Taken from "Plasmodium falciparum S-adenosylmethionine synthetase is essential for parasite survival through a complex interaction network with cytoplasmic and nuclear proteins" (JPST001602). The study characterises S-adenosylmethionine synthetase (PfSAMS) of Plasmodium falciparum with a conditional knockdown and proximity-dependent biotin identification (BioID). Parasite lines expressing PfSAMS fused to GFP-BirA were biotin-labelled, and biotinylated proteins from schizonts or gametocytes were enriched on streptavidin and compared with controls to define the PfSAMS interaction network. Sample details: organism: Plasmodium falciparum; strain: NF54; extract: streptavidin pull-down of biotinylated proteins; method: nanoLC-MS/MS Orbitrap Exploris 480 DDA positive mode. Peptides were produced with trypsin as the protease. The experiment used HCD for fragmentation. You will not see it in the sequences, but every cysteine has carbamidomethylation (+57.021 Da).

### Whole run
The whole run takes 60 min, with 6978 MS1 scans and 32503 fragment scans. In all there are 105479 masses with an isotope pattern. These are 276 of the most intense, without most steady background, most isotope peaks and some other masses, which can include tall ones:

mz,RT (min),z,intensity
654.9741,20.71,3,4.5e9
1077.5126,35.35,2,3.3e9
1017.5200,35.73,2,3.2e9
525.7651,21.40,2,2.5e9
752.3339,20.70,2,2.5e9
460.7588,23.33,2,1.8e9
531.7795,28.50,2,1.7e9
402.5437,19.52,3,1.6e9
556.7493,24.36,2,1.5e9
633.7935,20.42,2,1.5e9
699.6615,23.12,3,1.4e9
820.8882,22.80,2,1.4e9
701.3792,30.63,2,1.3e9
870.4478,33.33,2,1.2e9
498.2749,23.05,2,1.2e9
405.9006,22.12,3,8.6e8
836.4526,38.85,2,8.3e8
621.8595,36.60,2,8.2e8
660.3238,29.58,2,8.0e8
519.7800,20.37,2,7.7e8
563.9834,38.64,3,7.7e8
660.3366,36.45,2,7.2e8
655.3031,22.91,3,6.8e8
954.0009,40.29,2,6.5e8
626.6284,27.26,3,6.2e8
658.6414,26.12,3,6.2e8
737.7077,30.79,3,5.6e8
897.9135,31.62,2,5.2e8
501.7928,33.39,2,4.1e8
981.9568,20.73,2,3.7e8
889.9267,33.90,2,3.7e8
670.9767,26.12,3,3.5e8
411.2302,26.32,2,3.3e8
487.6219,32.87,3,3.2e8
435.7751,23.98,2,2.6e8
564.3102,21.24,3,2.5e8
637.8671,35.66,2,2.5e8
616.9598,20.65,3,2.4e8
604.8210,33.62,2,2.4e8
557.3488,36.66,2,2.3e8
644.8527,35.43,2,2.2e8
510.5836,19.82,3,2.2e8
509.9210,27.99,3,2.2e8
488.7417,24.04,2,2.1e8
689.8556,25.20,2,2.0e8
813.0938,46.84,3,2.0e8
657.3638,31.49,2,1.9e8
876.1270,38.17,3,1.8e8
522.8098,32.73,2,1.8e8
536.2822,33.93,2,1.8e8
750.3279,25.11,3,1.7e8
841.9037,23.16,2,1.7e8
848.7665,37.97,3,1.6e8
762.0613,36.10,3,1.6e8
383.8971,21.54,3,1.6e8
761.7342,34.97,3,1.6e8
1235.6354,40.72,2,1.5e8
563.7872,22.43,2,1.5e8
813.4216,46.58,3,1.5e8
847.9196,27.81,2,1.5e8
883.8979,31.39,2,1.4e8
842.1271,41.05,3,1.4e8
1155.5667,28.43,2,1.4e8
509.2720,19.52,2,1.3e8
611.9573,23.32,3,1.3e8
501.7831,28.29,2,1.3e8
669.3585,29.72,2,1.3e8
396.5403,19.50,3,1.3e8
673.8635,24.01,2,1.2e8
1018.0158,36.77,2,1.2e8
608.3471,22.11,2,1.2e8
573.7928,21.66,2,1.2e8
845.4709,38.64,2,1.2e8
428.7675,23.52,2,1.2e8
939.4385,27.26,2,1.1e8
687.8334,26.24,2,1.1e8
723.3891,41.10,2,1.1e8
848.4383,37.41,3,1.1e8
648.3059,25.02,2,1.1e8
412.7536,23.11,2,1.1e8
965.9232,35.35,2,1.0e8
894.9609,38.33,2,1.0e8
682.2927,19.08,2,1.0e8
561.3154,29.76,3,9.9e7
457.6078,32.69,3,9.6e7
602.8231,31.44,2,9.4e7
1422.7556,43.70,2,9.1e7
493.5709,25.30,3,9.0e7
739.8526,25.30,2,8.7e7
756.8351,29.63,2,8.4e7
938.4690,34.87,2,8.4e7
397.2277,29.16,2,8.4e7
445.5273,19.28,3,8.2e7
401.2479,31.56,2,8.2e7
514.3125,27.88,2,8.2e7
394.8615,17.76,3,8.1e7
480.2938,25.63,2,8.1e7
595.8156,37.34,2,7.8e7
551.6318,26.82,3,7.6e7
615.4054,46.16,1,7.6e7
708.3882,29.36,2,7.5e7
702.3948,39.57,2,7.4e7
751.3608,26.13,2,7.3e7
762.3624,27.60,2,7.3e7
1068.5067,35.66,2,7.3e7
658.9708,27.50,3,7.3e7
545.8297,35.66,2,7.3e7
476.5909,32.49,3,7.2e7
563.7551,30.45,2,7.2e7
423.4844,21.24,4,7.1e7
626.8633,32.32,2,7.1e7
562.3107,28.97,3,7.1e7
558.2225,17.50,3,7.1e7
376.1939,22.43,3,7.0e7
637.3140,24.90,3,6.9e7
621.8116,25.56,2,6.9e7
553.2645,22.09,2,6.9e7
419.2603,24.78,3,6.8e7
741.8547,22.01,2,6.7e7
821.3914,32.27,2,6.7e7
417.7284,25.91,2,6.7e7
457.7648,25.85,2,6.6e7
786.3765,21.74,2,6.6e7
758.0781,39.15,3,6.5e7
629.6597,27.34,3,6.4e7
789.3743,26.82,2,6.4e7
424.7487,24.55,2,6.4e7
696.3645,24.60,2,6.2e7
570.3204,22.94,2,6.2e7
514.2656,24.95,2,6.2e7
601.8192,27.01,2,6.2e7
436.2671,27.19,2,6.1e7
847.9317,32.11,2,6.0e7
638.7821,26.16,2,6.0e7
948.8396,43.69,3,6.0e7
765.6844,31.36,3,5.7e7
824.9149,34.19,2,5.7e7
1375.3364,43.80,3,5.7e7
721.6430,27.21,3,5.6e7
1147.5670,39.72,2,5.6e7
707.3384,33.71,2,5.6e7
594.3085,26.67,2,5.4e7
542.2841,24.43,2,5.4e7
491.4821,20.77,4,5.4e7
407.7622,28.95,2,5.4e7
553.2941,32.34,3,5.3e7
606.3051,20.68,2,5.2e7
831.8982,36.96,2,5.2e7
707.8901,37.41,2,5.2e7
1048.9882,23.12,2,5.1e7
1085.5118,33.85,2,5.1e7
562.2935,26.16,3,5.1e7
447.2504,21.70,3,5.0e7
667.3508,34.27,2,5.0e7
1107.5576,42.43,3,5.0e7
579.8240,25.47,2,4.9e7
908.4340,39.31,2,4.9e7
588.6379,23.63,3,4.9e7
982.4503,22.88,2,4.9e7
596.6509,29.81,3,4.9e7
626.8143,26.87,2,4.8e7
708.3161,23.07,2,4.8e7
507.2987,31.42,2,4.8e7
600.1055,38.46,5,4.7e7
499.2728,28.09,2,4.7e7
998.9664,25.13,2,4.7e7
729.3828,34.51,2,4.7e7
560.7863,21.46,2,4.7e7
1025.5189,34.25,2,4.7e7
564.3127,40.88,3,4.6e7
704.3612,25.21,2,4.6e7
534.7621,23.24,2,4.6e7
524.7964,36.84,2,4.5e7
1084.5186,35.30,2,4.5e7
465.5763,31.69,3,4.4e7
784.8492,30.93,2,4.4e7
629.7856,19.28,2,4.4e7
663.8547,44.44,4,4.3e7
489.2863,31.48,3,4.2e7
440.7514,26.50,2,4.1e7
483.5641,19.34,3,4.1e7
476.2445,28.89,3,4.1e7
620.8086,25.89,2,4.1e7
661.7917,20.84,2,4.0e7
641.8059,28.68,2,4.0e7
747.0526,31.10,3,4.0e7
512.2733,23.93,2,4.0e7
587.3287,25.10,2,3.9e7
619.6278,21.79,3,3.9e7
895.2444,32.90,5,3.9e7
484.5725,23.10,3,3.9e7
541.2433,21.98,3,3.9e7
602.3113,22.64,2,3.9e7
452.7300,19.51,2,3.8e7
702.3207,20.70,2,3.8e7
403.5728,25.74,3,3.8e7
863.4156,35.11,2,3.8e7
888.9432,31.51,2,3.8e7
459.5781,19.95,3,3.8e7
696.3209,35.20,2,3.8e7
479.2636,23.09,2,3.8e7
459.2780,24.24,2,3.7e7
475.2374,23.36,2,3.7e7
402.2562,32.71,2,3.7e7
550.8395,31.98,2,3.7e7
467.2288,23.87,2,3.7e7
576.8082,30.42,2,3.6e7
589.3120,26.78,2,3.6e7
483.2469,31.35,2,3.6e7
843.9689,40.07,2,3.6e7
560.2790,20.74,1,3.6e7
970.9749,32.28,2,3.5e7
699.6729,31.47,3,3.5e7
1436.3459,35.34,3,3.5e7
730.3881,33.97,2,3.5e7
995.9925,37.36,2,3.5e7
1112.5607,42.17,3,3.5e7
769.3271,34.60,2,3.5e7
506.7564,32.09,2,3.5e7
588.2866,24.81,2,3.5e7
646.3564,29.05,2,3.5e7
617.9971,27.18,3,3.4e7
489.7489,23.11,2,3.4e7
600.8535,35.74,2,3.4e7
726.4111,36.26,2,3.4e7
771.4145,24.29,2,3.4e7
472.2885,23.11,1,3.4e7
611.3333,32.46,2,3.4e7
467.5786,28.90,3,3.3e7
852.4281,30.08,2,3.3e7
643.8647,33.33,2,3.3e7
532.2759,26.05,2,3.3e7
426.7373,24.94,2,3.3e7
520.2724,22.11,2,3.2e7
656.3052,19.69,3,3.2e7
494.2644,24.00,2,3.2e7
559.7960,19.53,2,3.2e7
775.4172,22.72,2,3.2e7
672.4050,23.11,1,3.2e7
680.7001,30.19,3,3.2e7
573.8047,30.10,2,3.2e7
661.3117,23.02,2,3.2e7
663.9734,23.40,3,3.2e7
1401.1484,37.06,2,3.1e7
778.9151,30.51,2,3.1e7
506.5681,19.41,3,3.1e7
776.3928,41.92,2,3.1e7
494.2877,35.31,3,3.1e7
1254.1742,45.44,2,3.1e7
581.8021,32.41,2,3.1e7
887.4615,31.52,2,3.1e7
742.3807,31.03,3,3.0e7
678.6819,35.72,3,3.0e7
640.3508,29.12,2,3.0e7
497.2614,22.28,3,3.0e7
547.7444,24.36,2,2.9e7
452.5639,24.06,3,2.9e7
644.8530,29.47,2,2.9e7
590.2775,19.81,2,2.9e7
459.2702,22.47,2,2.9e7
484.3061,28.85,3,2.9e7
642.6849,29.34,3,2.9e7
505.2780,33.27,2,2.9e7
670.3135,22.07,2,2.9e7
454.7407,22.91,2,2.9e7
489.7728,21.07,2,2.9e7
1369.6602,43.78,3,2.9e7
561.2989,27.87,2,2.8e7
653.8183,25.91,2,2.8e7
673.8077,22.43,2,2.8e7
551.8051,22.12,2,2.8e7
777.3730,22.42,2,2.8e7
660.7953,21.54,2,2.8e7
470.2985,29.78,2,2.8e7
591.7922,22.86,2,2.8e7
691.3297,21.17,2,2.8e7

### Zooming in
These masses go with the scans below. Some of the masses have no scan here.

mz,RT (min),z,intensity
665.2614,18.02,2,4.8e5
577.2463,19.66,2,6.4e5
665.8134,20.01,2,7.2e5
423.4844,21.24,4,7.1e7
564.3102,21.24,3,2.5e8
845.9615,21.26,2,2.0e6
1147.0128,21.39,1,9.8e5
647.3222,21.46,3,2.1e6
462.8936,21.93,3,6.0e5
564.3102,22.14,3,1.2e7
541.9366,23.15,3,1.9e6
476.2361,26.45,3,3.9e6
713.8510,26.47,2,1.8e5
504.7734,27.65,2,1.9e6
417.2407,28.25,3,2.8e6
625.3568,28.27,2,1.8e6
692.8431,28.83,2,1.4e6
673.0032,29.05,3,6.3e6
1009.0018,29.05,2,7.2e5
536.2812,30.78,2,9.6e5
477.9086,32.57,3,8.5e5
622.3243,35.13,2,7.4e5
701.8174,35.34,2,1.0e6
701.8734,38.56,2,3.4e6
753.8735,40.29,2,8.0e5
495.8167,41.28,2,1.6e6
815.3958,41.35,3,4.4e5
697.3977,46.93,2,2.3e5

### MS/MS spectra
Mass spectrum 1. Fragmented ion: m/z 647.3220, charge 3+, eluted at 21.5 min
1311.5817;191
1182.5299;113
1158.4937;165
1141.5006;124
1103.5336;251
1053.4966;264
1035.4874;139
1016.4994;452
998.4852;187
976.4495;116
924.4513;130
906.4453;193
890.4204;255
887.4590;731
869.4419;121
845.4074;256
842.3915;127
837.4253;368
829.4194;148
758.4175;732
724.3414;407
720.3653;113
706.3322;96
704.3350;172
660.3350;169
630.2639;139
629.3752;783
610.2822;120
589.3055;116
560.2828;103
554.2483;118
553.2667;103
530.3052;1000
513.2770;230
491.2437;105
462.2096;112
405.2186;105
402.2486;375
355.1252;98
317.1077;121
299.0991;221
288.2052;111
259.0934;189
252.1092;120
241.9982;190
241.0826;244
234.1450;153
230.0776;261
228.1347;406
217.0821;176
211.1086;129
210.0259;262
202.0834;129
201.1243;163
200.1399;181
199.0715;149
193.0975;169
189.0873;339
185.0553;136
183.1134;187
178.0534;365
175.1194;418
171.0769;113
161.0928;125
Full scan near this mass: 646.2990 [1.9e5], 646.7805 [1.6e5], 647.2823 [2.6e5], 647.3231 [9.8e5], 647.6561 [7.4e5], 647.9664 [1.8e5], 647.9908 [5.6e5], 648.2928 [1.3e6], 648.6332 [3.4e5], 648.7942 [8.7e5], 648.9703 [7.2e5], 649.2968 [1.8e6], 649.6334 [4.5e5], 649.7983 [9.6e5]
Leading candidate: STINHGNLSEEEVQNIR 0.99
Fragment assignments: 161.0928 a2, 171.0769 b2-18, 175.1194 y1, 183.1134 int(LS-18), 189.0873 b2, 199.0715 int(SE-18), 200.1399 int(IN-28), 201.1243 int(LS), 217.0821 int(SE), 228.1347 int(IN), 241.0826 int(EE-18), 252.1092 int(NH), 259.0934 int(EE), 288.2052 y2, 402.2486 y3, 513.2770 y4-17, 530.3052 y4, 553.2667 b5, 629.3752 y5, 706.3322 b7-18, 724.3414 b7, 758.4175 y6, 837.4253 b8, 869.4419 y7-18, 887.4590 y7, 906.4453 b9-18, 924.4513 b9, 998.4852 y8-18, 1016.4994 y8, 1035.4874 b10-18, 1053.4966 b10, 1103.5336 y9, 1182.5299 b11, 1311.5817 b12

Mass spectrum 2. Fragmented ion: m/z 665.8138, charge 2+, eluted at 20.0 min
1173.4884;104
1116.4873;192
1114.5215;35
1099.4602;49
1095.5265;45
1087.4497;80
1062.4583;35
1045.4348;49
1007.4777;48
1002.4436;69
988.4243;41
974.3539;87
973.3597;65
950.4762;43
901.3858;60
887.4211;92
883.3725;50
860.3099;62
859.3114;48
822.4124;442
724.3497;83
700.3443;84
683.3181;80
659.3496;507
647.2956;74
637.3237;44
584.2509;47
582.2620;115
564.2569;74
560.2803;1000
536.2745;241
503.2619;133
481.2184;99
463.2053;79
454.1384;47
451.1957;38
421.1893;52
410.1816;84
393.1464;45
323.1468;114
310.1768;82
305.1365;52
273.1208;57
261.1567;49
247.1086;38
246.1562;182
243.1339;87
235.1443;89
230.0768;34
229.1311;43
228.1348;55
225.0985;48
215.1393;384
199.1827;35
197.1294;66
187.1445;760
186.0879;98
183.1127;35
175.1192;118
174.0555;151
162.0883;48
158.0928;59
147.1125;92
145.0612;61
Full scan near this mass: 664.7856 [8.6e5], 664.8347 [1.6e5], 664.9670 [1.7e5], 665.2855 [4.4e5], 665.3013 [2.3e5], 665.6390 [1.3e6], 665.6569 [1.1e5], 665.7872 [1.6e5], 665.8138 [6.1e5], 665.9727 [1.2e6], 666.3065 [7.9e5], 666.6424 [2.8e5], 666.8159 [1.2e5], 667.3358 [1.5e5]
Leading candidate: TINDYSTPEYK 0.99
Fragment assignments: 147.1125 y1, 187.1445 a2, 197.1294 b2-18, 215.1393 b2, 310.1768 y2, 536.2745 y4, 637.3237 y5, 724.3497 y6, 887.4211 y7, 1002.4436 y8, 1099.4602 y9-17, 1116.4873 y9

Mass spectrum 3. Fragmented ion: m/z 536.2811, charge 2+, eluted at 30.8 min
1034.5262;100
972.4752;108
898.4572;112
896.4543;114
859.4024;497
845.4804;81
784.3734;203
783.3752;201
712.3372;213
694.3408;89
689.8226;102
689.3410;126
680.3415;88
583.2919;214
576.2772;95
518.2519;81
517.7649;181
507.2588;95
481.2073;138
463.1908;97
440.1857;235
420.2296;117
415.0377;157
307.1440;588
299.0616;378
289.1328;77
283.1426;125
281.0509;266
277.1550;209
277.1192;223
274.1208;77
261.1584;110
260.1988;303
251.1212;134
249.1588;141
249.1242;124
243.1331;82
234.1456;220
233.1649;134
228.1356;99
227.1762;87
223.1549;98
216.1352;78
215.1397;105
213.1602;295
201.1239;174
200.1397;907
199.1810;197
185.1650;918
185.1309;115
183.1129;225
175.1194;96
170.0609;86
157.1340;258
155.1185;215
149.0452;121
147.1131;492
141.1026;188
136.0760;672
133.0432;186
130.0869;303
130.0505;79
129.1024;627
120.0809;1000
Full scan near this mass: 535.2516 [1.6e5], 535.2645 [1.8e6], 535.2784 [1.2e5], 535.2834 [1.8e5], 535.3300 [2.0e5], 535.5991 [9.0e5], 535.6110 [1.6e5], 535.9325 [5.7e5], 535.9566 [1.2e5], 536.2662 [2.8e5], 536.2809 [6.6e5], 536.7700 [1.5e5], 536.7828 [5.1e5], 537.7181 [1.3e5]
Leading candidate: VLFEYICK 0.99
Fragment assignments: 120.0809 immonium F, 129.1024 y1-18, 130.0869 y1-17, 133.0432 immonium C(cam), 136.0760 immonium Y, 147.1131 y1, 185.1650 a2, 213.1602 b2, 289.1328 y2-18, 307.1440 y2, 420.2296 y3, 440.1857 int(FEY), 583.2919 y4, 712.3372 y5, 859.4024 y6

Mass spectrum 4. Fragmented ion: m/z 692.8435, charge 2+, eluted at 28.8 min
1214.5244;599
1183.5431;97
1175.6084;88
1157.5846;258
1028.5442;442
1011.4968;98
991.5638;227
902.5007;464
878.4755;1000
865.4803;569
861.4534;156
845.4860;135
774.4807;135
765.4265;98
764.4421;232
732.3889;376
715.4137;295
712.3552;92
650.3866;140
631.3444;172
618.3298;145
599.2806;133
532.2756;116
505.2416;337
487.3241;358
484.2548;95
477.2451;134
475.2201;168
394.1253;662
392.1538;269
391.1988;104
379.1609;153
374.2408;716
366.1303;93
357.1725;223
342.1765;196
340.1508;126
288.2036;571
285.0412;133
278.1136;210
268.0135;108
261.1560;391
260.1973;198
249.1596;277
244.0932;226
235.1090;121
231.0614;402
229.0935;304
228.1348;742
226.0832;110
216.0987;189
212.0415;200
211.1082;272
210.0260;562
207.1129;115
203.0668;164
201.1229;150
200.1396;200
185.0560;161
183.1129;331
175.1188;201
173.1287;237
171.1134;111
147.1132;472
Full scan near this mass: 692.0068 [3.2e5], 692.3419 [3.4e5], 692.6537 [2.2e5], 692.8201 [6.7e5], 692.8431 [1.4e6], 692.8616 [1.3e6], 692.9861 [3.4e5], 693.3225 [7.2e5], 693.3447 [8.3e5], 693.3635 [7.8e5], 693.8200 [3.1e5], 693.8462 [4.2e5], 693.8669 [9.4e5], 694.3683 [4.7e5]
Leading candidate: DDYIYNNIINK 0.99
Fragment assignments: 147.1132 y1, 203.0668 a2, 231.0614 b2, 261.1560 y2, 342.1765 int(NNI), 366.1303 a3, 374.2408 y3, 391.1988 int(IYN), 394.1253 b3, 487.3241 y4, 505.2416 int(IYNN), 715.4137 y6, 861.4534 y7-17, 878.4755 y7, 991.5638 y8
Probable co-eluting peptide: LNEYTNYINLK (2+), giving 228.1348 b2, 260.1973 y2, 650.3866 y5, 865.4803 y7, 1028.5442 y8, 1157.5846 y9

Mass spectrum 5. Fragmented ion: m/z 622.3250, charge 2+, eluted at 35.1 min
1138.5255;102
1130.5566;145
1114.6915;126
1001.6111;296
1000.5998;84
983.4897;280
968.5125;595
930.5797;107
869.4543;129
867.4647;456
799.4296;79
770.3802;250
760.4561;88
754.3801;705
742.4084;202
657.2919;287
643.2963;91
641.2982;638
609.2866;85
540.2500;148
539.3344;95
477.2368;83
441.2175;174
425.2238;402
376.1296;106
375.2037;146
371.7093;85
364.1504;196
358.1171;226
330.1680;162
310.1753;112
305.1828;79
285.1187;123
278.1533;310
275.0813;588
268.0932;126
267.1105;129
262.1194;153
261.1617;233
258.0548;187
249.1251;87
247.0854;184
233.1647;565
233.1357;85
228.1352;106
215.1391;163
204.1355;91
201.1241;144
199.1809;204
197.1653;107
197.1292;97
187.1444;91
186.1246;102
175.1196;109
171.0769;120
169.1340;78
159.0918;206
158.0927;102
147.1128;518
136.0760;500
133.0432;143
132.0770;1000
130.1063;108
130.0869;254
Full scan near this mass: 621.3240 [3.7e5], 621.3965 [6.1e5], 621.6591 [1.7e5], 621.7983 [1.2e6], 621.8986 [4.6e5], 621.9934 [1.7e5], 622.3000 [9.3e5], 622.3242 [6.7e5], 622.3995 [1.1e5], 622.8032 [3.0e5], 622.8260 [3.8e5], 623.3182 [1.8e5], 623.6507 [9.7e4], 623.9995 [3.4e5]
Leading candidate: IFNVITDMYK 0.99
Fragment assignments: 130.0869 y1-17, 136.0760 immonium Y, 147.1128 y1, 233.1647 a2, 261.1617 b2, 310.1753 y2, 330.1680 int(ITD), 375.2037 b3, 441.2175 y3, 657.2919 y5, 770.3802 y6, 869.4543 y7, 983.4897 y8, 1130.5566 y9
Probable co-eluting peptide: NCTLLTDFMK (2+), giving 275.0813 b2, 278.1533 y2, 376.1296 b3, 425.2238 y3, 540.2500 y4, 641.2982 y5, 754.3801 y6, 867.4647 y7, 968.5125 y8

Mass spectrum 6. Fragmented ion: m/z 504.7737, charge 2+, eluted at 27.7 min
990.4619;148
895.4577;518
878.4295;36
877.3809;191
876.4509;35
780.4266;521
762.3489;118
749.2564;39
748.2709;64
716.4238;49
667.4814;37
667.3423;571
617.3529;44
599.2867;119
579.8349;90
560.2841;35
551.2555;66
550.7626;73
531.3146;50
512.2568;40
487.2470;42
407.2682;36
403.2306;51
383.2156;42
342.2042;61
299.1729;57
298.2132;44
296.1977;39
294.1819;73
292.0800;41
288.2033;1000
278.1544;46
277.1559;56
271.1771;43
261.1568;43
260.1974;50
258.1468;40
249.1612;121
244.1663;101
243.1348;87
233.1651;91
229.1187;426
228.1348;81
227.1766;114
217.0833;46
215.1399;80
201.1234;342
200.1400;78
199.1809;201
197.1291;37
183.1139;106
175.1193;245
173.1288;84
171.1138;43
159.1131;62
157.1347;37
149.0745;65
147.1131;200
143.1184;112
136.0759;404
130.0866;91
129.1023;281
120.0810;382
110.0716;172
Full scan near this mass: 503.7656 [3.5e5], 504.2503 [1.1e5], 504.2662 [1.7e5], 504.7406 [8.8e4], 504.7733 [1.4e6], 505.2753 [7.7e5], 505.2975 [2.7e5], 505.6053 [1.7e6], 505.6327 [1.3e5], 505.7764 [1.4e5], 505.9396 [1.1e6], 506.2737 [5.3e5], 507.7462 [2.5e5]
Leading candidate: IDIYTDIR 0.90
Fragment assignments: 136.0759 immonium Y, 175.1193 y1, 201.1234 a2, 217.0833 int(TD), 229.1187 b2, 249.1612 int(IY-28), 271.1771 y2-17, 277.1559 int(IY), 288.2033 y2, 342.2042 b3, 403.2306 y3, 667.3423 y5, 780.4266 y6, 878.4295 y7-17, 895.4577 y7
Probable co-eluting peptide: ILAVQLDYSEAHR (3+), giving 227.1766 b2, 298.2132 b3, 383.2156 y3, 512.2568 y4, 599.2867 y5, 877.3809 y7, 990.4619 y8

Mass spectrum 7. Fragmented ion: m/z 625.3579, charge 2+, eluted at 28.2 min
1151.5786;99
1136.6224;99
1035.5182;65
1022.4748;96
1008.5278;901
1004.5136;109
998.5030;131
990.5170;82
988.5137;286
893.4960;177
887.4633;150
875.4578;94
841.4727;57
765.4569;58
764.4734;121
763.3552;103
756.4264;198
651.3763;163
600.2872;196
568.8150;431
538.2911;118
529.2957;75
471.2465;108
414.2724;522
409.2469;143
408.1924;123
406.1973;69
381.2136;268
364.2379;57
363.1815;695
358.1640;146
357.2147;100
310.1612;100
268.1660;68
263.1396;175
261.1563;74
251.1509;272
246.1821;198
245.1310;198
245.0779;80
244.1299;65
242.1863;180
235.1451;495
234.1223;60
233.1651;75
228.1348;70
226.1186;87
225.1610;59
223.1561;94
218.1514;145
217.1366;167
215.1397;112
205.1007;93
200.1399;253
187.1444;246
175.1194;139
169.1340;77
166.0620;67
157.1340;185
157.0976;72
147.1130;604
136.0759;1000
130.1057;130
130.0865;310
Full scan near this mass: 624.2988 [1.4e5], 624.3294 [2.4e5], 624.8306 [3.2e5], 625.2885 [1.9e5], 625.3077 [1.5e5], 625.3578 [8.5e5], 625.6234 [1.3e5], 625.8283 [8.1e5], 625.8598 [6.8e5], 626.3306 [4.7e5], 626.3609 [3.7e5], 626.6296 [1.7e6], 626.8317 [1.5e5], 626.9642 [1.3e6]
Leading candidate: LKDEILEYVK 0.99
Fragment assignments: 130.0865 y1-17, 136.0759 immonium Y, 147.1130 y1, 225.1610 b2-17, 242.1863 b2, 246.1821 y2, 357.2147 b3, 358.1640 int(DEI), 406.1973 int(LEY), 409.2469 y3, 471.2465 int(DEIL), 538.2911 y4, 568.8150 y9^2+, 651.3763 y5, 841.4727 b7, 893.4960 y7, 990.5170 y8-18, 1008.5278 y8, 1136.6224 y9
Probable co-eluting peptide: VYTMNLDPAVK (2+), giving 263.1396 b2, 414.2724 y4, 529.2957 y5, 756.4264 y7, 887.4633 y8, 988.5137 y9, 1151.5786 y10

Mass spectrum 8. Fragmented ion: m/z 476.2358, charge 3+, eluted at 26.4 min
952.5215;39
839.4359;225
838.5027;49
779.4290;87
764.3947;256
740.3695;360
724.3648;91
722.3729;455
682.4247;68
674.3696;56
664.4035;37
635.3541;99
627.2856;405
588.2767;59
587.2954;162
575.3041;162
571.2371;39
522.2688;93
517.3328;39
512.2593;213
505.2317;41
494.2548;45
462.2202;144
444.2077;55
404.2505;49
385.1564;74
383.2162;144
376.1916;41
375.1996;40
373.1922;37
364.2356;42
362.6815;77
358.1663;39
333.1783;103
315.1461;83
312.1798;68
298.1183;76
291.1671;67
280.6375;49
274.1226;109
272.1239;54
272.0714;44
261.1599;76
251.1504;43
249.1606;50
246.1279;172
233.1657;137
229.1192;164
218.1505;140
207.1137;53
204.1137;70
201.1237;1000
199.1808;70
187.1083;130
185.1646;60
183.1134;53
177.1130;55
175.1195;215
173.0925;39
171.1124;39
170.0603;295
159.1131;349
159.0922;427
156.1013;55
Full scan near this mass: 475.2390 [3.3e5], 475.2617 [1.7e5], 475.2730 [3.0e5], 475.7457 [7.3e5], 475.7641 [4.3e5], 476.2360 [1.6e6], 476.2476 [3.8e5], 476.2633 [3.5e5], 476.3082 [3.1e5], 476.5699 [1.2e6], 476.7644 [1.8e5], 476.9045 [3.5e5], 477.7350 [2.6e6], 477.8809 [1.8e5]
Leading candidate: WQCIVLDEAHR 0.99
Fragment assignments: 159.0922 immonium W, 175.1195 y1, 298.1183 b2-17, 312.1798 y2, 315.1461 b2, 373.1922 int(CIV), 383.2162 y3, 512.2593 y4, 571.2371 b4-17, 627.2856 y5, 740.3695 y6, 839.4359 y7, 952.5215 y8
Probable co-eluting peptide: ATDFLISGK (2+), giving 173.0925 b2, 291.1671 y3, 404.2505 y4, 517.3328 y5, 664.4035 y6, 779.4290 y7

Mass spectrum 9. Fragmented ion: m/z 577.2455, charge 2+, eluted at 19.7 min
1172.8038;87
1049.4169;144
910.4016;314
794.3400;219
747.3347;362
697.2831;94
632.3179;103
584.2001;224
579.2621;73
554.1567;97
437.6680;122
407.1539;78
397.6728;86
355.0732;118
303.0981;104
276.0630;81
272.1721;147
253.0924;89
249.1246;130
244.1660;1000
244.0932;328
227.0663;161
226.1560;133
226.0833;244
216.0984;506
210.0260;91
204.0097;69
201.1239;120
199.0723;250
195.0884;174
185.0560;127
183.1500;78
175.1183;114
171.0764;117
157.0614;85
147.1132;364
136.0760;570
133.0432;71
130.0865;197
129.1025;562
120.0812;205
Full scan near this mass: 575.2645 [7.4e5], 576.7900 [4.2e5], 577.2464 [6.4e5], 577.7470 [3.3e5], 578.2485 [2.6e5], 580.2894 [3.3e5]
Leading candidate: NEYDDCIPK 0.99
Fragment assignments: 129.1025 y1-18, 130.0865 y1-17, 133.0432 immonium C(cam), 136.0760 immonium Y, 147.1132 y1, 216.0984 a2, 226.0833 b2-18, 226.1560 y2-18, 227.0663 b2-17, 244.0932 b2, 244.1660 y2, 276.0630 int(DC), 407.1539 b3, 554.1567 int(YDDC), 747.3347 y6, 910.4016 y7

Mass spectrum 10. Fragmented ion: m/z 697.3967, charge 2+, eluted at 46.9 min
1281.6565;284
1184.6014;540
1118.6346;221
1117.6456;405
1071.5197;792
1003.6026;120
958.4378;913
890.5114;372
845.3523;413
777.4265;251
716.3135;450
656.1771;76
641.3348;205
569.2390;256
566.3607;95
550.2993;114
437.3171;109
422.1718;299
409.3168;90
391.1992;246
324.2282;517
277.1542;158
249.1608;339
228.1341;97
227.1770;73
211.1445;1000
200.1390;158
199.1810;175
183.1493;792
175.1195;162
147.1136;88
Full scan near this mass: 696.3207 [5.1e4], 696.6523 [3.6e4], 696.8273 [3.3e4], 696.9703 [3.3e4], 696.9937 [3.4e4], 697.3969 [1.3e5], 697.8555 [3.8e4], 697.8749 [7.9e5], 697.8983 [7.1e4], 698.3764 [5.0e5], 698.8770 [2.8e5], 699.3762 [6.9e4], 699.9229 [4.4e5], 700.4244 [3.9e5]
Leading candidate: YINILNIFIDR 0.99
Fragment assignments: 175.1195 y1, 249.1608 a2, 277.1542 b2, 391.1992 b3, 550.2993 y4, 777.4265 y6, 890.5114 y7, 1003.6026 y8, 1117.6456 y9
Probable co-eluting peptide: IPLILEFFCDK (2+), giving 147.1136 y1, 211.1445 b2, 324.2282 b3, 422.1718 y3, 569.2390 y4, 716.3135 y5, 845.3523 y6, 958.4378 y7, 1071.5197 y8, 1184.6014 y9, 1281.6565 y10

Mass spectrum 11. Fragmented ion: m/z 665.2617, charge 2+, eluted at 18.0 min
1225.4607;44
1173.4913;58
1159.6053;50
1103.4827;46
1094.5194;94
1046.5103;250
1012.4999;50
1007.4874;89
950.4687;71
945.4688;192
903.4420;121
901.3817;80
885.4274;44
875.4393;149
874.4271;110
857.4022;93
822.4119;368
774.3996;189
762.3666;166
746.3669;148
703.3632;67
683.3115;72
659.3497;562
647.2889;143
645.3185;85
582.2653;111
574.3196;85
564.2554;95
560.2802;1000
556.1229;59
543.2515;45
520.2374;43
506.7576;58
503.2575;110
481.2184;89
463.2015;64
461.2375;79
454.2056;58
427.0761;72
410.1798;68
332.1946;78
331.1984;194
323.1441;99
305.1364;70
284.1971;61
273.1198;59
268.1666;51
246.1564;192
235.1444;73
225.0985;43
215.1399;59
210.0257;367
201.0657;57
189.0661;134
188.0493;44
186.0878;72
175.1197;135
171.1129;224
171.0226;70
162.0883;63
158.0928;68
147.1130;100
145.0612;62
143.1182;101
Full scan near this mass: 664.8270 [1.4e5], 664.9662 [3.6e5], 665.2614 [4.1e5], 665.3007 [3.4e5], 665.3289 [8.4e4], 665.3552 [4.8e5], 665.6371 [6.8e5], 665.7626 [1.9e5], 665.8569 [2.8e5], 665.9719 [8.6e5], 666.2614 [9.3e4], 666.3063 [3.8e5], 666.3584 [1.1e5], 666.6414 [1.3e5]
Leading candidate: not identified
A peptide near this m/z would explain some peaks: VALTAQTGEQPSK (2+), giving 147.1130 y1, 171.1129 b2, 284.1971 b3, 331.1984 y3, 645.3185 y6, 746.3669 y7, 874.4271 y8, 945.4688 y9, 1046.5103 y10

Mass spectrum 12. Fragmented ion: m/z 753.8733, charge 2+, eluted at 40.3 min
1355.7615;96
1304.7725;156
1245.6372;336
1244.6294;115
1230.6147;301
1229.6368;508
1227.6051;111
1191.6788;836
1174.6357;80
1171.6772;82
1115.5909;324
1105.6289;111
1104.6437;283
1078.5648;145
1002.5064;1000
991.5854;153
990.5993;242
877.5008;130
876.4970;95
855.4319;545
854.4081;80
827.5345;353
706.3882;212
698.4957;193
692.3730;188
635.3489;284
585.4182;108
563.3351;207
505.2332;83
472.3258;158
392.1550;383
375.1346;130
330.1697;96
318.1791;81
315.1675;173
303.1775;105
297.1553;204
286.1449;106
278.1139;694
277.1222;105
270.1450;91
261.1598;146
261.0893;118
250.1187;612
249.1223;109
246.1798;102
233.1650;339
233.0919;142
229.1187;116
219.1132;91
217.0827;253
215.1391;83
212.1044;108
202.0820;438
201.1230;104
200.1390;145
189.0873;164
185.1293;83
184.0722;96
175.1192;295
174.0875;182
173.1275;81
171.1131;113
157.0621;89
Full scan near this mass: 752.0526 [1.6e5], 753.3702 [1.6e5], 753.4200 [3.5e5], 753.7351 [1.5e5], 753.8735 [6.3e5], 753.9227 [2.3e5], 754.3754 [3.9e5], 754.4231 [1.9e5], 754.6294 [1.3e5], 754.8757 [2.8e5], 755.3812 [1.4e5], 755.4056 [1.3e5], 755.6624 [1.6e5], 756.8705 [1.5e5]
Leading candidate: NYNIFYEFIQR 0.99
Fragment assignments: 175.1192 y1, 250.1187 a2, 261.0893 b2-17, 278.1139 b2, 303.1775 y2, 375.1346 b3-17, 392.1550 b3, 563.3351 y4, 692.3730 y5, 855.4319 y6, 1002.5064 y7, 1115.5909 y8, 1229.6368 y9
Probable co-eluting peptide: NSISNYELLALIR (2+), giving 202.0820 b2, 315.1675 b3, 472.3258 y4, 698.4957 y6, 827.5345 y7, 990.5993 y8, 1104.6437 y9, 1191.6788 y10

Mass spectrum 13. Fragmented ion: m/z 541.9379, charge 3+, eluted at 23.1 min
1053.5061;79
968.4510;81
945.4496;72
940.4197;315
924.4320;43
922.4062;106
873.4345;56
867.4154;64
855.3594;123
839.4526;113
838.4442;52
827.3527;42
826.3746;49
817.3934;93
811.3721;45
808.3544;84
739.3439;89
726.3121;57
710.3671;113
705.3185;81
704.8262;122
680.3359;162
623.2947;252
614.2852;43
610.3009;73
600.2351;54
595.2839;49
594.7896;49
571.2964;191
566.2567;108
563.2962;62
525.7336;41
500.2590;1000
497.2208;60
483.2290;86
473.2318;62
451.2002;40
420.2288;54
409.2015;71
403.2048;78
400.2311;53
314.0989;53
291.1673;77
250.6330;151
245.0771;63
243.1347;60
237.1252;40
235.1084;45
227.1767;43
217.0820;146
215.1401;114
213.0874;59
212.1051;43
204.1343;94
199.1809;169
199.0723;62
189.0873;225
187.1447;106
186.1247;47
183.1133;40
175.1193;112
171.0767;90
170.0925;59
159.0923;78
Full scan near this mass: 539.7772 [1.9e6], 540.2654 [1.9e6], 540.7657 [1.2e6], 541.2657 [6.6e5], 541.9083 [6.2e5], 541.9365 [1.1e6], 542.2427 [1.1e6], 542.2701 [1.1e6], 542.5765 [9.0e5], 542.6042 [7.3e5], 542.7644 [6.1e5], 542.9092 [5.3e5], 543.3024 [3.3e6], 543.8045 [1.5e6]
Leading candidate: LMDHIESNLAPNNR 0.99
Fragment assignments: 175.1193 y1, 250.6330 y4^2+, 403.2048 y3, 483.2290 y4-17, 497.2208 b4, 500.2590 y4, 571.2964 y5, 610.3009 b5, 739.3439 b6, 826.3746 b7, 922.4062 b8-18, 940.4197 b8, 1053.5061 b9

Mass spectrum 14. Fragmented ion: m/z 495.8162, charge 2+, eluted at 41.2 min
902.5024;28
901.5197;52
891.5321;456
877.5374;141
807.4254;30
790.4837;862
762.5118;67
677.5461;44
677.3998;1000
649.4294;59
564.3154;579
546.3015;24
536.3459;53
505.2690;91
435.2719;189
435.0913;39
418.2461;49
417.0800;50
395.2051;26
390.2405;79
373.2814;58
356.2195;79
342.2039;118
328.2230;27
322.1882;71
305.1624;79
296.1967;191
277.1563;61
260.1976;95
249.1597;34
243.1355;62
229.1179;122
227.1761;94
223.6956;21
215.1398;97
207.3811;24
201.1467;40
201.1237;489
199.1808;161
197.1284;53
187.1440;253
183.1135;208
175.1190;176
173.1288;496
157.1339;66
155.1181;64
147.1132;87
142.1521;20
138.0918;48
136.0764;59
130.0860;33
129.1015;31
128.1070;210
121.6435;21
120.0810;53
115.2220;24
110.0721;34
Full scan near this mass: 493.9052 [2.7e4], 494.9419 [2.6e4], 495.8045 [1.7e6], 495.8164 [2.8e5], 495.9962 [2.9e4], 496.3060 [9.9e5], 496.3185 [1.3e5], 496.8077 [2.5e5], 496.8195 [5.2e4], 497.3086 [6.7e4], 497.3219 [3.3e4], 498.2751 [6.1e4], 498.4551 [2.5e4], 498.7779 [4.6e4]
Leading candidate: IDLLYILK 0.50; else LDLLYIIK 0.50
The sequence fits with Ile and with Leu.
Fragment assignments, assuming the first: 129.1015 y1-18, 130.0860 y1-17, 136.0764 immonium Y, 147.1132 y1, 201.1237 a2, 229.1179 b2, 260.1976 y2, 342.2039 b3, 373.2814 y3, 536.3459 y4, 649.4294 y5, 762.5118 y6, 877.5374 y7
Probable co-eluting peptide: VTILELFR (2+), giving 175.1190 y1, 322.1882 y2, 435.2719 y3, 564.3154 y4, 677.3998 y5, 790.4837 y6, 891.5321 y7

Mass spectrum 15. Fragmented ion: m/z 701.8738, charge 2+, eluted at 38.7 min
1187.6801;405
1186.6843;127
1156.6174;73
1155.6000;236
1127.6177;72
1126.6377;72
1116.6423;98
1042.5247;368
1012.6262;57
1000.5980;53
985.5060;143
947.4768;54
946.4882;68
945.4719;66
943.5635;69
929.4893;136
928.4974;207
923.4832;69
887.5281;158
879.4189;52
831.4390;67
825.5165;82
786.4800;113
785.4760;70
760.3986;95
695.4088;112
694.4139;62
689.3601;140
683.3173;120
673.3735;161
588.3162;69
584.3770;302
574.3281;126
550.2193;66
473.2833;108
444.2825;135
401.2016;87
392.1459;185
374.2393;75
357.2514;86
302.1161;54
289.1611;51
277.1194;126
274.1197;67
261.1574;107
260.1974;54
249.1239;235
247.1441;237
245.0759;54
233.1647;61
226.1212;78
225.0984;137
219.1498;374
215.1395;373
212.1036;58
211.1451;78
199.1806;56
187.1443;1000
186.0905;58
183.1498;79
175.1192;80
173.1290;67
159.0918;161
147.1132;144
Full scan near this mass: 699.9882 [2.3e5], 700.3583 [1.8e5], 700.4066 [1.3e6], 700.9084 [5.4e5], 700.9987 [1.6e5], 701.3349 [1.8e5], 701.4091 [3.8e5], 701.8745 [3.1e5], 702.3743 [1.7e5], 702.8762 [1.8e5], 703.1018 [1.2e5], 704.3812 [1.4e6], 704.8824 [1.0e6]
Leading candidate: FEDWLQPILNK 0.99
Fragment assignments: 147.1132 y1, 159.0918 immonium W, 249.1239 a2, 261.1574 y2, 277.1194 b2, 374.2393 y3, 392.1459 b3, 584.3770 y5, 695.4088 y6-17, 825.5165 y7, 1126.6377 y9
Probable co-eluting peptide: FVLGGPAADAGLTGR (2+), giving 175.1192 y1, 247.1441 b2, 574.3281 y6, 689.3601 y7, 760.3986 y8, 831.4390 y9, 985.5060 y11, 1042.5247 y12

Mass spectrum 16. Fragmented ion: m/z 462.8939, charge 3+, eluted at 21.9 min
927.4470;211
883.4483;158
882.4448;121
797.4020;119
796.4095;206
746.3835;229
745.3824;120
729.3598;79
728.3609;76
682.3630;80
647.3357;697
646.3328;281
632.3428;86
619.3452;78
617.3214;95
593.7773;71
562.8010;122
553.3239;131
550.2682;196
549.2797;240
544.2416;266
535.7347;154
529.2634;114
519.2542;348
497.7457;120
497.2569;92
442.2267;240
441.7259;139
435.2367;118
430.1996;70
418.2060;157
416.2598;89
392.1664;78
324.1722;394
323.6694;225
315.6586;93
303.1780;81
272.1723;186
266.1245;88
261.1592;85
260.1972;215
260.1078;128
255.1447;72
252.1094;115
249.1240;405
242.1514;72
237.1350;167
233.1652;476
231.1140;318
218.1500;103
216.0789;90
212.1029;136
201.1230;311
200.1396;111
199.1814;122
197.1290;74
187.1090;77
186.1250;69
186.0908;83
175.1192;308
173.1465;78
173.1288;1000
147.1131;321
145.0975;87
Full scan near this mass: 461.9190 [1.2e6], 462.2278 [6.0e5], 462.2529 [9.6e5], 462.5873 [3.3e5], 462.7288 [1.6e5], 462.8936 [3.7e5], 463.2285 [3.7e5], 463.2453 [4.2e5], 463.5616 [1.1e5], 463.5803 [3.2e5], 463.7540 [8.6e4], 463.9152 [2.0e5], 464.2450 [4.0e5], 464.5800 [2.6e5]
Leading candidate: SLVCMNEHLQR 0.99
Fragment assignments: 173.1288 a2, 175.1192 y1, 201.1230 b2, 303.1780 y2, 416.2598 y3, 535.7347 y8-17^2+, 544.2416 y8^2+, 553.3239 y4, 593.7773 y9^2+, 682.3630 y5, 796.4095 y6, 927.4470 y7
Probable co-eluting peptide: GKEDVINLTNER (3+), giving 186.1250 b2, 418.2060 y3, 519.2542 y4, 529.2634 b5, 746.3835 y6

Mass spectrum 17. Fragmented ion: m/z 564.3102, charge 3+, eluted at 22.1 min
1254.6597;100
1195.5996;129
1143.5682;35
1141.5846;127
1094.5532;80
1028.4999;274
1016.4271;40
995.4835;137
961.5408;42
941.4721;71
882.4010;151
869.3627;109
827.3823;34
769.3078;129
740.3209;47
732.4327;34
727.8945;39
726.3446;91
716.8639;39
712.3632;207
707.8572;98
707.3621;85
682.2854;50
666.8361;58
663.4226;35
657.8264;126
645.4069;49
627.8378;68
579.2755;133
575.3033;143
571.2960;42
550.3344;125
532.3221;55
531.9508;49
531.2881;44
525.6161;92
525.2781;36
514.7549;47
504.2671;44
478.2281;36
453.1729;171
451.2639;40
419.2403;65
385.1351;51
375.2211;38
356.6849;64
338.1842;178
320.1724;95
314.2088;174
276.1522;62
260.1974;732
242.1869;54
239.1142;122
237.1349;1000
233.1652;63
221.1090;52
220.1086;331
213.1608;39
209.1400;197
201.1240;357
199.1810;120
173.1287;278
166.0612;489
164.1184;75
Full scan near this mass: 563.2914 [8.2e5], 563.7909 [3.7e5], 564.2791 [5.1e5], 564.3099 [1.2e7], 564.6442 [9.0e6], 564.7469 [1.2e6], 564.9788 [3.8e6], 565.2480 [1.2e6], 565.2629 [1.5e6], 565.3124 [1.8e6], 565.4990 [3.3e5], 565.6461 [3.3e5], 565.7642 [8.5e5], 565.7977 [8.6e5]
Leading candidate: VHTVLISTQHAEDIK 0.99
Fragment assignments: 173.1287 int(TV-28), 201.1240 int(TV), 209.1400 a2, 213.1608 int(VL), 237.1349 b2, 239.1142 int(HT), 242.1869 y2-18, 260.1974 y2, 314.2088 int(TVL), 320.1724 b3-18, 338.1842 b3, 356.6849 y6^2+, 375.2211 y3, 419.2403 b4-18, 451.2639 int(HTVL), 453.1729 int(HAED), 504.2671 y4, 514.7549 y9^2+, 531.2881 y14^3+, 532.3221 b5-18, 550.3344 b5, 571.2960 y10^2+, 575.3033 y5, 627.8378 y11^2+, 645.4069 b6-18, 663.4226 b6, 707.3621 b13-18^2+, 707.8572 b13-17^2+, 712.3632 y6, 727.8945 y13^2+, 941.4721 y8, 961.5408 b9-18, 1028.4999 y9, 1141.5846 y10, 1254.6597 y11

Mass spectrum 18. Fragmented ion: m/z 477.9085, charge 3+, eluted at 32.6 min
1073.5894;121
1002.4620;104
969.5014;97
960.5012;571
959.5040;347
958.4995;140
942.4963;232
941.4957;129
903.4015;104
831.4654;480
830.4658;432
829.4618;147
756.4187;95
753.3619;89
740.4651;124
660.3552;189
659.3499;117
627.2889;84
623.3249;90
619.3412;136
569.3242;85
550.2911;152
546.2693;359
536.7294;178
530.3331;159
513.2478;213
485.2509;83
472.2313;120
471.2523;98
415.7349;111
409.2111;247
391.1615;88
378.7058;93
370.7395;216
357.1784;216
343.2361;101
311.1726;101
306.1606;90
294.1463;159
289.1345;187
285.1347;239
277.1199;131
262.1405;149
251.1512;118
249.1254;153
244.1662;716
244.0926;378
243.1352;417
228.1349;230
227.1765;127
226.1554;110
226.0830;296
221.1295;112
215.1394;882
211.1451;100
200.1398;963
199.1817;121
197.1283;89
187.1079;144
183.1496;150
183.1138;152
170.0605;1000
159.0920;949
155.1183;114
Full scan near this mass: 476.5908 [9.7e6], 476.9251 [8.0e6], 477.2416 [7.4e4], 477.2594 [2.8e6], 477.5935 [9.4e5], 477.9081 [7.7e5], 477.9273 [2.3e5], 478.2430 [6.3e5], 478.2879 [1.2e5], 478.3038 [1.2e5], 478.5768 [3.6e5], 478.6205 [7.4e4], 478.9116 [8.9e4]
Leading candidate: WFENVHFEVPK 0.99
Fragment assignments: 159.0920 immonium W, 226.1554 y2-18, 244.1662 y2, 306.1606 a2, 343.2361 y3, 378.7058 y6^2+, 472.2313 precursor-17^3+, 536.7294 b8-17^2+, 619.3412 y5, 623.3249 y10^2+, 756.4187 y6, 969.5014 y8
Probable co-eluting peptide: IENIEGIIHFDK (3+), giving 243.1352 b2, 262.1405 y2, 357.1784 b3, 409.2111 y3, 546.2693 y4, 659.3499 y5, 829.4618 y7, 958.4995 y8

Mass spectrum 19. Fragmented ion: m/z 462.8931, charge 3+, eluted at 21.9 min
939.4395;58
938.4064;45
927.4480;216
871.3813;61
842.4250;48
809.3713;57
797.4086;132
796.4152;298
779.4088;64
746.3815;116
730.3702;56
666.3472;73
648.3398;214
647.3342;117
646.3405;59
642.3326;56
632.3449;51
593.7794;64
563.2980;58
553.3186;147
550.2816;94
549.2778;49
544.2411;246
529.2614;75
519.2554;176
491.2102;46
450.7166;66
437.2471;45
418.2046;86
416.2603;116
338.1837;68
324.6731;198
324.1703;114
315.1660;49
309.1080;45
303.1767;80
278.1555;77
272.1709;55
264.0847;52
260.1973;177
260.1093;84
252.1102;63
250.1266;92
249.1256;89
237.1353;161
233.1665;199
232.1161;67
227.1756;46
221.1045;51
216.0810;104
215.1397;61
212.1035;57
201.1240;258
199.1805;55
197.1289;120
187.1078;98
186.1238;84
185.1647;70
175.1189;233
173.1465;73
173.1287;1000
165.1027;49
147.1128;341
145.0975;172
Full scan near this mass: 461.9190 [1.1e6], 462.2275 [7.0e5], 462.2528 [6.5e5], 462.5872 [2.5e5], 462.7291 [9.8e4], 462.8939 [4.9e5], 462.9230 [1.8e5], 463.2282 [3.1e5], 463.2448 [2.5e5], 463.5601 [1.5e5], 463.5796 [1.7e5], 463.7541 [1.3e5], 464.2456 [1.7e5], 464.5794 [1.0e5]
The same precursor as scan 16 and at about the same time. Shared peaks include scan 16's y1, y2, y3, y4, y6, y7, y8^2+ and y9^2+.
Leading candidate: SLVCMNEHLQR 0.99
Fragment assignments: 173.1287 a2, 175.1189 y1, 201.1240 b2, 303.1767 y2, 416.2603 y3, 544.2411 y8^2+, 553.3186 y4, 593.7794 y9^2+, 796.4152 y6, 927.4480 y7
Probable co-eluting peptide: GKEDVINLTNER (3+), giving 186.1238 b2, 315.1660 b3, 418.2046 y3, 519.2554 y4, 529.2614 b5, 746.3815 y6

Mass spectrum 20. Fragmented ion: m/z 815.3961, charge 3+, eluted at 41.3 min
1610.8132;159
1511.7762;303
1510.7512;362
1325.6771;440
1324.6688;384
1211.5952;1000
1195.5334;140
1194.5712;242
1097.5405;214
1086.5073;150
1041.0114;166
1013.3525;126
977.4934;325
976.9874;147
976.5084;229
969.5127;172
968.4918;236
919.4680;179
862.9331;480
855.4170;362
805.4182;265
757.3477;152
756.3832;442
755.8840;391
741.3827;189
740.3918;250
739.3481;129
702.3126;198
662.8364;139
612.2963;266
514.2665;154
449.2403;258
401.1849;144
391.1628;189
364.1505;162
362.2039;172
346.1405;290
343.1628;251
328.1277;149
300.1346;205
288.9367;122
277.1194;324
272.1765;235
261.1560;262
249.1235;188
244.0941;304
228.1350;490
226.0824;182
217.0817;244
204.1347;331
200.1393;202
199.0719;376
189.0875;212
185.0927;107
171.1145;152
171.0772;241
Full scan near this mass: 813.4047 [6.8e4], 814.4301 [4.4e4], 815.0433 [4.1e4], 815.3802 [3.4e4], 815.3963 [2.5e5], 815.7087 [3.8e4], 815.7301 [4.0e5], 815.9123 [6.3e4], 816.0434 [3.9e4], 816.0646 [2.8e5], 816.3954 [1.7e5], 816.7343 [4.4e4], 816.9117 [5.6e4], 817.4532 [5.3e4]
Leading candidate: ESFENLDVWINEIDKYSTNK 0.99
Fragment assignments: 189.0875 a2, 199.0719 b2-18, 200.1393 int(NL-28), 217.0817 b2, 226.0824 int(EN-18), 228.1350 int(NL), 244.0941 int(EN), 249.1235 int(FE-28), 261.1560 y2, 277.1194 int(FE), 343.1628 int(NLD), 346.1405 b3-18, 362.2039 y3, 364.1505 b3, 391.1628 int(FEN), 401.1849 int(DVW), 449.2403 y4, 514.2665 int(LDVW), 612.2963 y5, 662.8364 y11^2+, 702.3126 b6-18, 740.3918 y6, 755.8840 y12^2+, 756.3832 y12^2+ isotope, 805.4182 y13^2+, 855.4170 y7, 862.9331 y14^2+, 919.4680 y15^2+, 968.4918 y8, 976.5084 y16^2+, 1041.0114 y17^2+, 1097.5405 y9, 1194.5712 y10-17, 1211.5952 y10, 1324.6688 y11, 1325.6771 y11 isotope, 1510.7512 y12

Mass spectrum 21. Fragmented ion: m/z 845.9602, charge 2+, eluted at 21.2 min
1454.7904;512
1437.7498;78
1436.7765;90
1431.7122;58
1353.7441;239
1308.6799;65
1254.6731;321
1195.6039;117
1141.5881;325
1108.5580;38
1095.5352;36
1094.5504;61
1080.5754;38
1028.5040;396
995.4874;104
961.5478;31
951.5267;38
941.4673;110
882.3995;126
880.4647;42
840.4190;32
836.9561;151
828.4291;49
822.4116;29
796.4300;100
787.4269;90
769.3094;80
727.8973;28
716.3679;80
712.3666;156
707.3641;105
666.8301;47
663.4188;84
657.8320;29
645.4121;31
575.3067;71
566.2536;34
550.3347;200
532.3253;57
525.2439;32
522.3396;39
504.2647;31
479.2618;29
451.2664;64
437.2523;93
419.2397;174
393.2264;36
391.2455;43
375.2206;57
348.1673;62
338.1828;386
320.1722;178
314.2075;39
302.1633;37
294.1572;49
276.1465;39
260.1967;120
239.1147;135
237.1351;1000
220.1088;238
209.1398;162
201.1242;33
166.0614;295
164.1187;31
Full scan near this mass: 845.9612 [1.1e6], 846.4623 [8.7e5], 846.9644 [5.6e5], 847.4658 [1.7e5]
Same neutral mass as scan 17, in a different charge state. Shared peaks include that scan's y4, y5, y6, y8, y9, y10, y11 and y13^2+.
Leading candidate: VHTVLISTQHAEDIK 0.99
Fragment assignments: 201.1242 int(TV), 209.1398 a2, 237.1351 b2, 239.1147 int(HT), 260.1967 y2, 314.2075 int(TVL), 320.1722 b3-18, 338.1828 b3, 375.2206 y3, 419.2397 b4-18, 437.2523 b4, 451.2664 int(HTVL), 504.2647 y4, 522.3396 a5, 532.3253 b5-18, 550.3347 b5, 575.3067 y5, 645.4121 b6-18, 663.4188 b6, 707.3641 b13-18^2+, 712.3666 y6, 716.3679 b13^2+, 727.8973 y13^2+, 787.4269 y14-18^2+, 796.4300 y14^2+, 822.4116 y7-18, 836.9561 precursor-18^2+, 840.4190 y7, 941.4673 y8, 961.5478 b9-18, 1028.5040 y9, 1141.5881 y10, 1254.6731 y11, 1353.7441 y12, 1431.7122 b13, 1436.7765 y13-18, 1437.7498 y13-17, 1454.7904 y13

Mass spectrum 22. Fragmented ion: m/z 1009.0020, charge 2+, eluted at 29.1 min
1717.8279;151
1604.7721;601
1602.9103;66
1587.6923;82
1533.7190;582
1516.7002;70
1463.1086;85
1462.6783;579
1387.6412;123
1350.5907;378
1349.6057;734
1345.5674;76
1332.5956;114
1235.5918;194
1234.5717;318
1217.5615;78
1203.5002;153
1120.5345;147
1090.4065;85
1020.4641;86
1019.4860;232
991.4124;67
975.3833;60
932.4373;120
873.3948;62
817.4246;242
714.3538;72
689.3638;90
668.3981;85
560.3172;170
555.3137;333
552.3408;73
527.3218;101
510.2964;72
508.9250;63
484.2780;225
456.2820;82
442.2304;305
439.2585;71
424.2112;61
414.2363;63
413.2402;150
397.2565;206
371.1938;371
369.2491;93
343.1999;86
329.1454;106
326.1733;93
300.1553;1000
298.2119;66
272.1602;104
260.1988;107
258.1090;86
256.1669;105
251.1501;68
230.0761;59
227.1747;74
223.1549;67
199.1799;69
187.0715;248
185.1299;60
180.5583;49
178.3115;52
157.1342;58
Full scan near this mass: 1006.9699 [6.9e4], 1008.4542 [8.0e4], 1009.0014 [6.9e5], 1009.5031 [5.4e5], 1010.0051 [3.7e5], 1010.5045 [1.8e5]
Leading candidate: GEIIAALDNTSDQEYHIK 0.99
Fragment assignments: 157.1342 int(IA-28), 185.1299 int(IA), 187.0715 b2, 199.1799 int(II-28), 223.1549 int(HI-28), 227.1747 int(II), 230.0761 int(DN), 251.1501 int(HI), 256.1669 int(IAA), 258.1090 int(QE), 260.1988 y2, 272.1602 a3, 298.2119 int(IIA), 300.1553 b3, 369.2491 int(IIAA), 371.1938 int(AALD), 397.2565 y3, 413.2402 b4, 456.2820 a5, 484.2780 b5, 527.3218 a6, 555.3137 b6, 560.3172 y4, 668.3981 b7, 689.3638 y5, 817.4246 y6, 932.4373 y7, 1019.4860 y8, 1120.5345 y9, 1217.5615 y10-17, 1234.5717 y10, 1349.6057 y11, 1462.6783 y12, 1516.7002 y13-17, 1533.7190 y13, 1604.7721 y14, 1717.8279 y15

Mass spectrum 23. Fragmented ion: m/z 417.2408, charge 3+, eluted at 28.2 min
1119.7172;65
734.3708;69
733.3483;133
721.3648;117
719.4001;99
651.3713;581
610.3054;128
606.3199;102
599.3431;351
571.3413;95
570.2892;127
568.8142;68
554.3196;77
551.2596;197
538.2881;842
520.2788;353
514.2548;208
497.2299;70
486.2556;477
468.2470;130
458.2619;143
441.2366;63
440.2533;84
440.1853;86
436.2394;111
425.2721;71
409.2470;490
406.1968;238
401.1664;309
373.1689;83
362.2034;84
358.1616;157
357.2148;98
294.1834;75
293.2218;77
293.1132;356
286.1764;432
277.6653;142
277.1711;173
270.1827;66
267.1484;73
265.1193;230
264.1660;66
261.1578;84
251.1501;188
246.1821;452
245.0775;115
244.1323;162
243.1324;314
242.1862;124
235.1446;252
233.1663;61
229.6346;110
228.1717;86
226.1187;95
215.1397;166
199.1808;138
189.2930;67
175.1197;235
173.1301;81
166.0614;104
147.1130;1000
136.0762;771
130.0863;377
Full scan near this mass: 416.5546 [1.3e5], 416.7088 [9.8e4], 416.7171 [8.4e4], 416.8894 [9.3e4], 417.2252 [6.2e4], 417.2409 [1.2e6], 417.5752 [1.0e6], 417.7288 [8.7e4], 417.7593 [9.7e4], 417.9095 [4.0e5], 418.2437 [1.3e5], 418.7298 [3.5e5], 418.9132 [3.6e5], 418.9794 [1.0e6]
The same neutral mass as scan 7, in a different charge state and at about the same time. The peaks in common include that scan's b2, b3, y1, y2, y3, y4, y5 and y9^2+.
Leading candidate: LKDEILEYVK 0.99
Fragment assignments: 130.0863 y1-17, 136.0762 immonium Y, 147.1130 y1, 215.1397 int(EI-28), 228.1717 y2-18, 242.1862 b2, 243.1324 int(EI), 245.0775 int(DE), 246.1821 y2, 265.1193 int(EY-28), 293.1132 int(EY), 357.2148 b3, 358.1616 int(DEI), 406.1968 int(LEY), 409.2470 y3, 458.2619 a4, 468.2470 b4-18, 486.2556 b4, 520.2788 y4-18, 538.2881 y4, 568.8142 y9^2+, 599.3431 b5, 651.3713 y5

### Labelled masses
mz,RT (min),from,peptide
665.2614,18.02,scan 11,unassigned
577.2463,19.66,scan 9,NEYDDCIPK
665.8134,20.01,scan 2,TINDYSTPEYK
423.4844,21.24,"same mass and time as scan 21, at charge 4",VHTVLISTQHAEDIK
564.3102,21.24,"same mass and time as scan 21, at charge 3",VHTVLISTQHAEDIK
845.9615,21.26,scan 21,VHTVLISTQHAEDIK
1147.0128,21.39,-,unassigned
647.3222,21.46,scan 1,STINHGNLSEEEVQNIR
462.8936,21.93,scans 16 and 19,SLVCMNEHLQR
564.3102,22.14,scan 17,VHTVLISTQHAEDIK
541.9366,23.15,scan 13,LMDHIESNLAPNNR
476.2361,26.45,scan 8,WQCIVLDEAHR
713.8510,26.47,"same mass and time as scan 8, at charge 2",WQCIVLDEAHR
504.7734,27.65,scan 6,IDIYTDIR
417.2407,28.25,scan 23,LKDEILEYVK
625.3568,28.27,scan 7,LKDEILEYVK
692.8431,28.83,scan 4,DDYIYNNIINK
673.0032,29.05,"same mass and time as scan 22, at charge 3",GEIIAALDNTSDQEYHIK
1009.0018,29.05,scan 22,GEIIAALDNTSDQEYHIK
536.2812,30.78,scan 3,VLFEYICK
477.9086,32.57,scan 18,WFENVHFEVPK
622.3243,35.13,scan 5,IFNVITDMYK
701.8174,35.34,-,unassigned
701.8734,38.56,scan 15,FEDWLQPILNK
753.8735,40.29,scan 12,NYNIFYEFIQR
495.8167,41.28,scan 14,IDLLYILK (I or L uncertain)
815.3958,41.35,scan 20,ESFENLDVWINEIDKYSTNK
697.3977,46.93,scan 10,YINILNIFIDR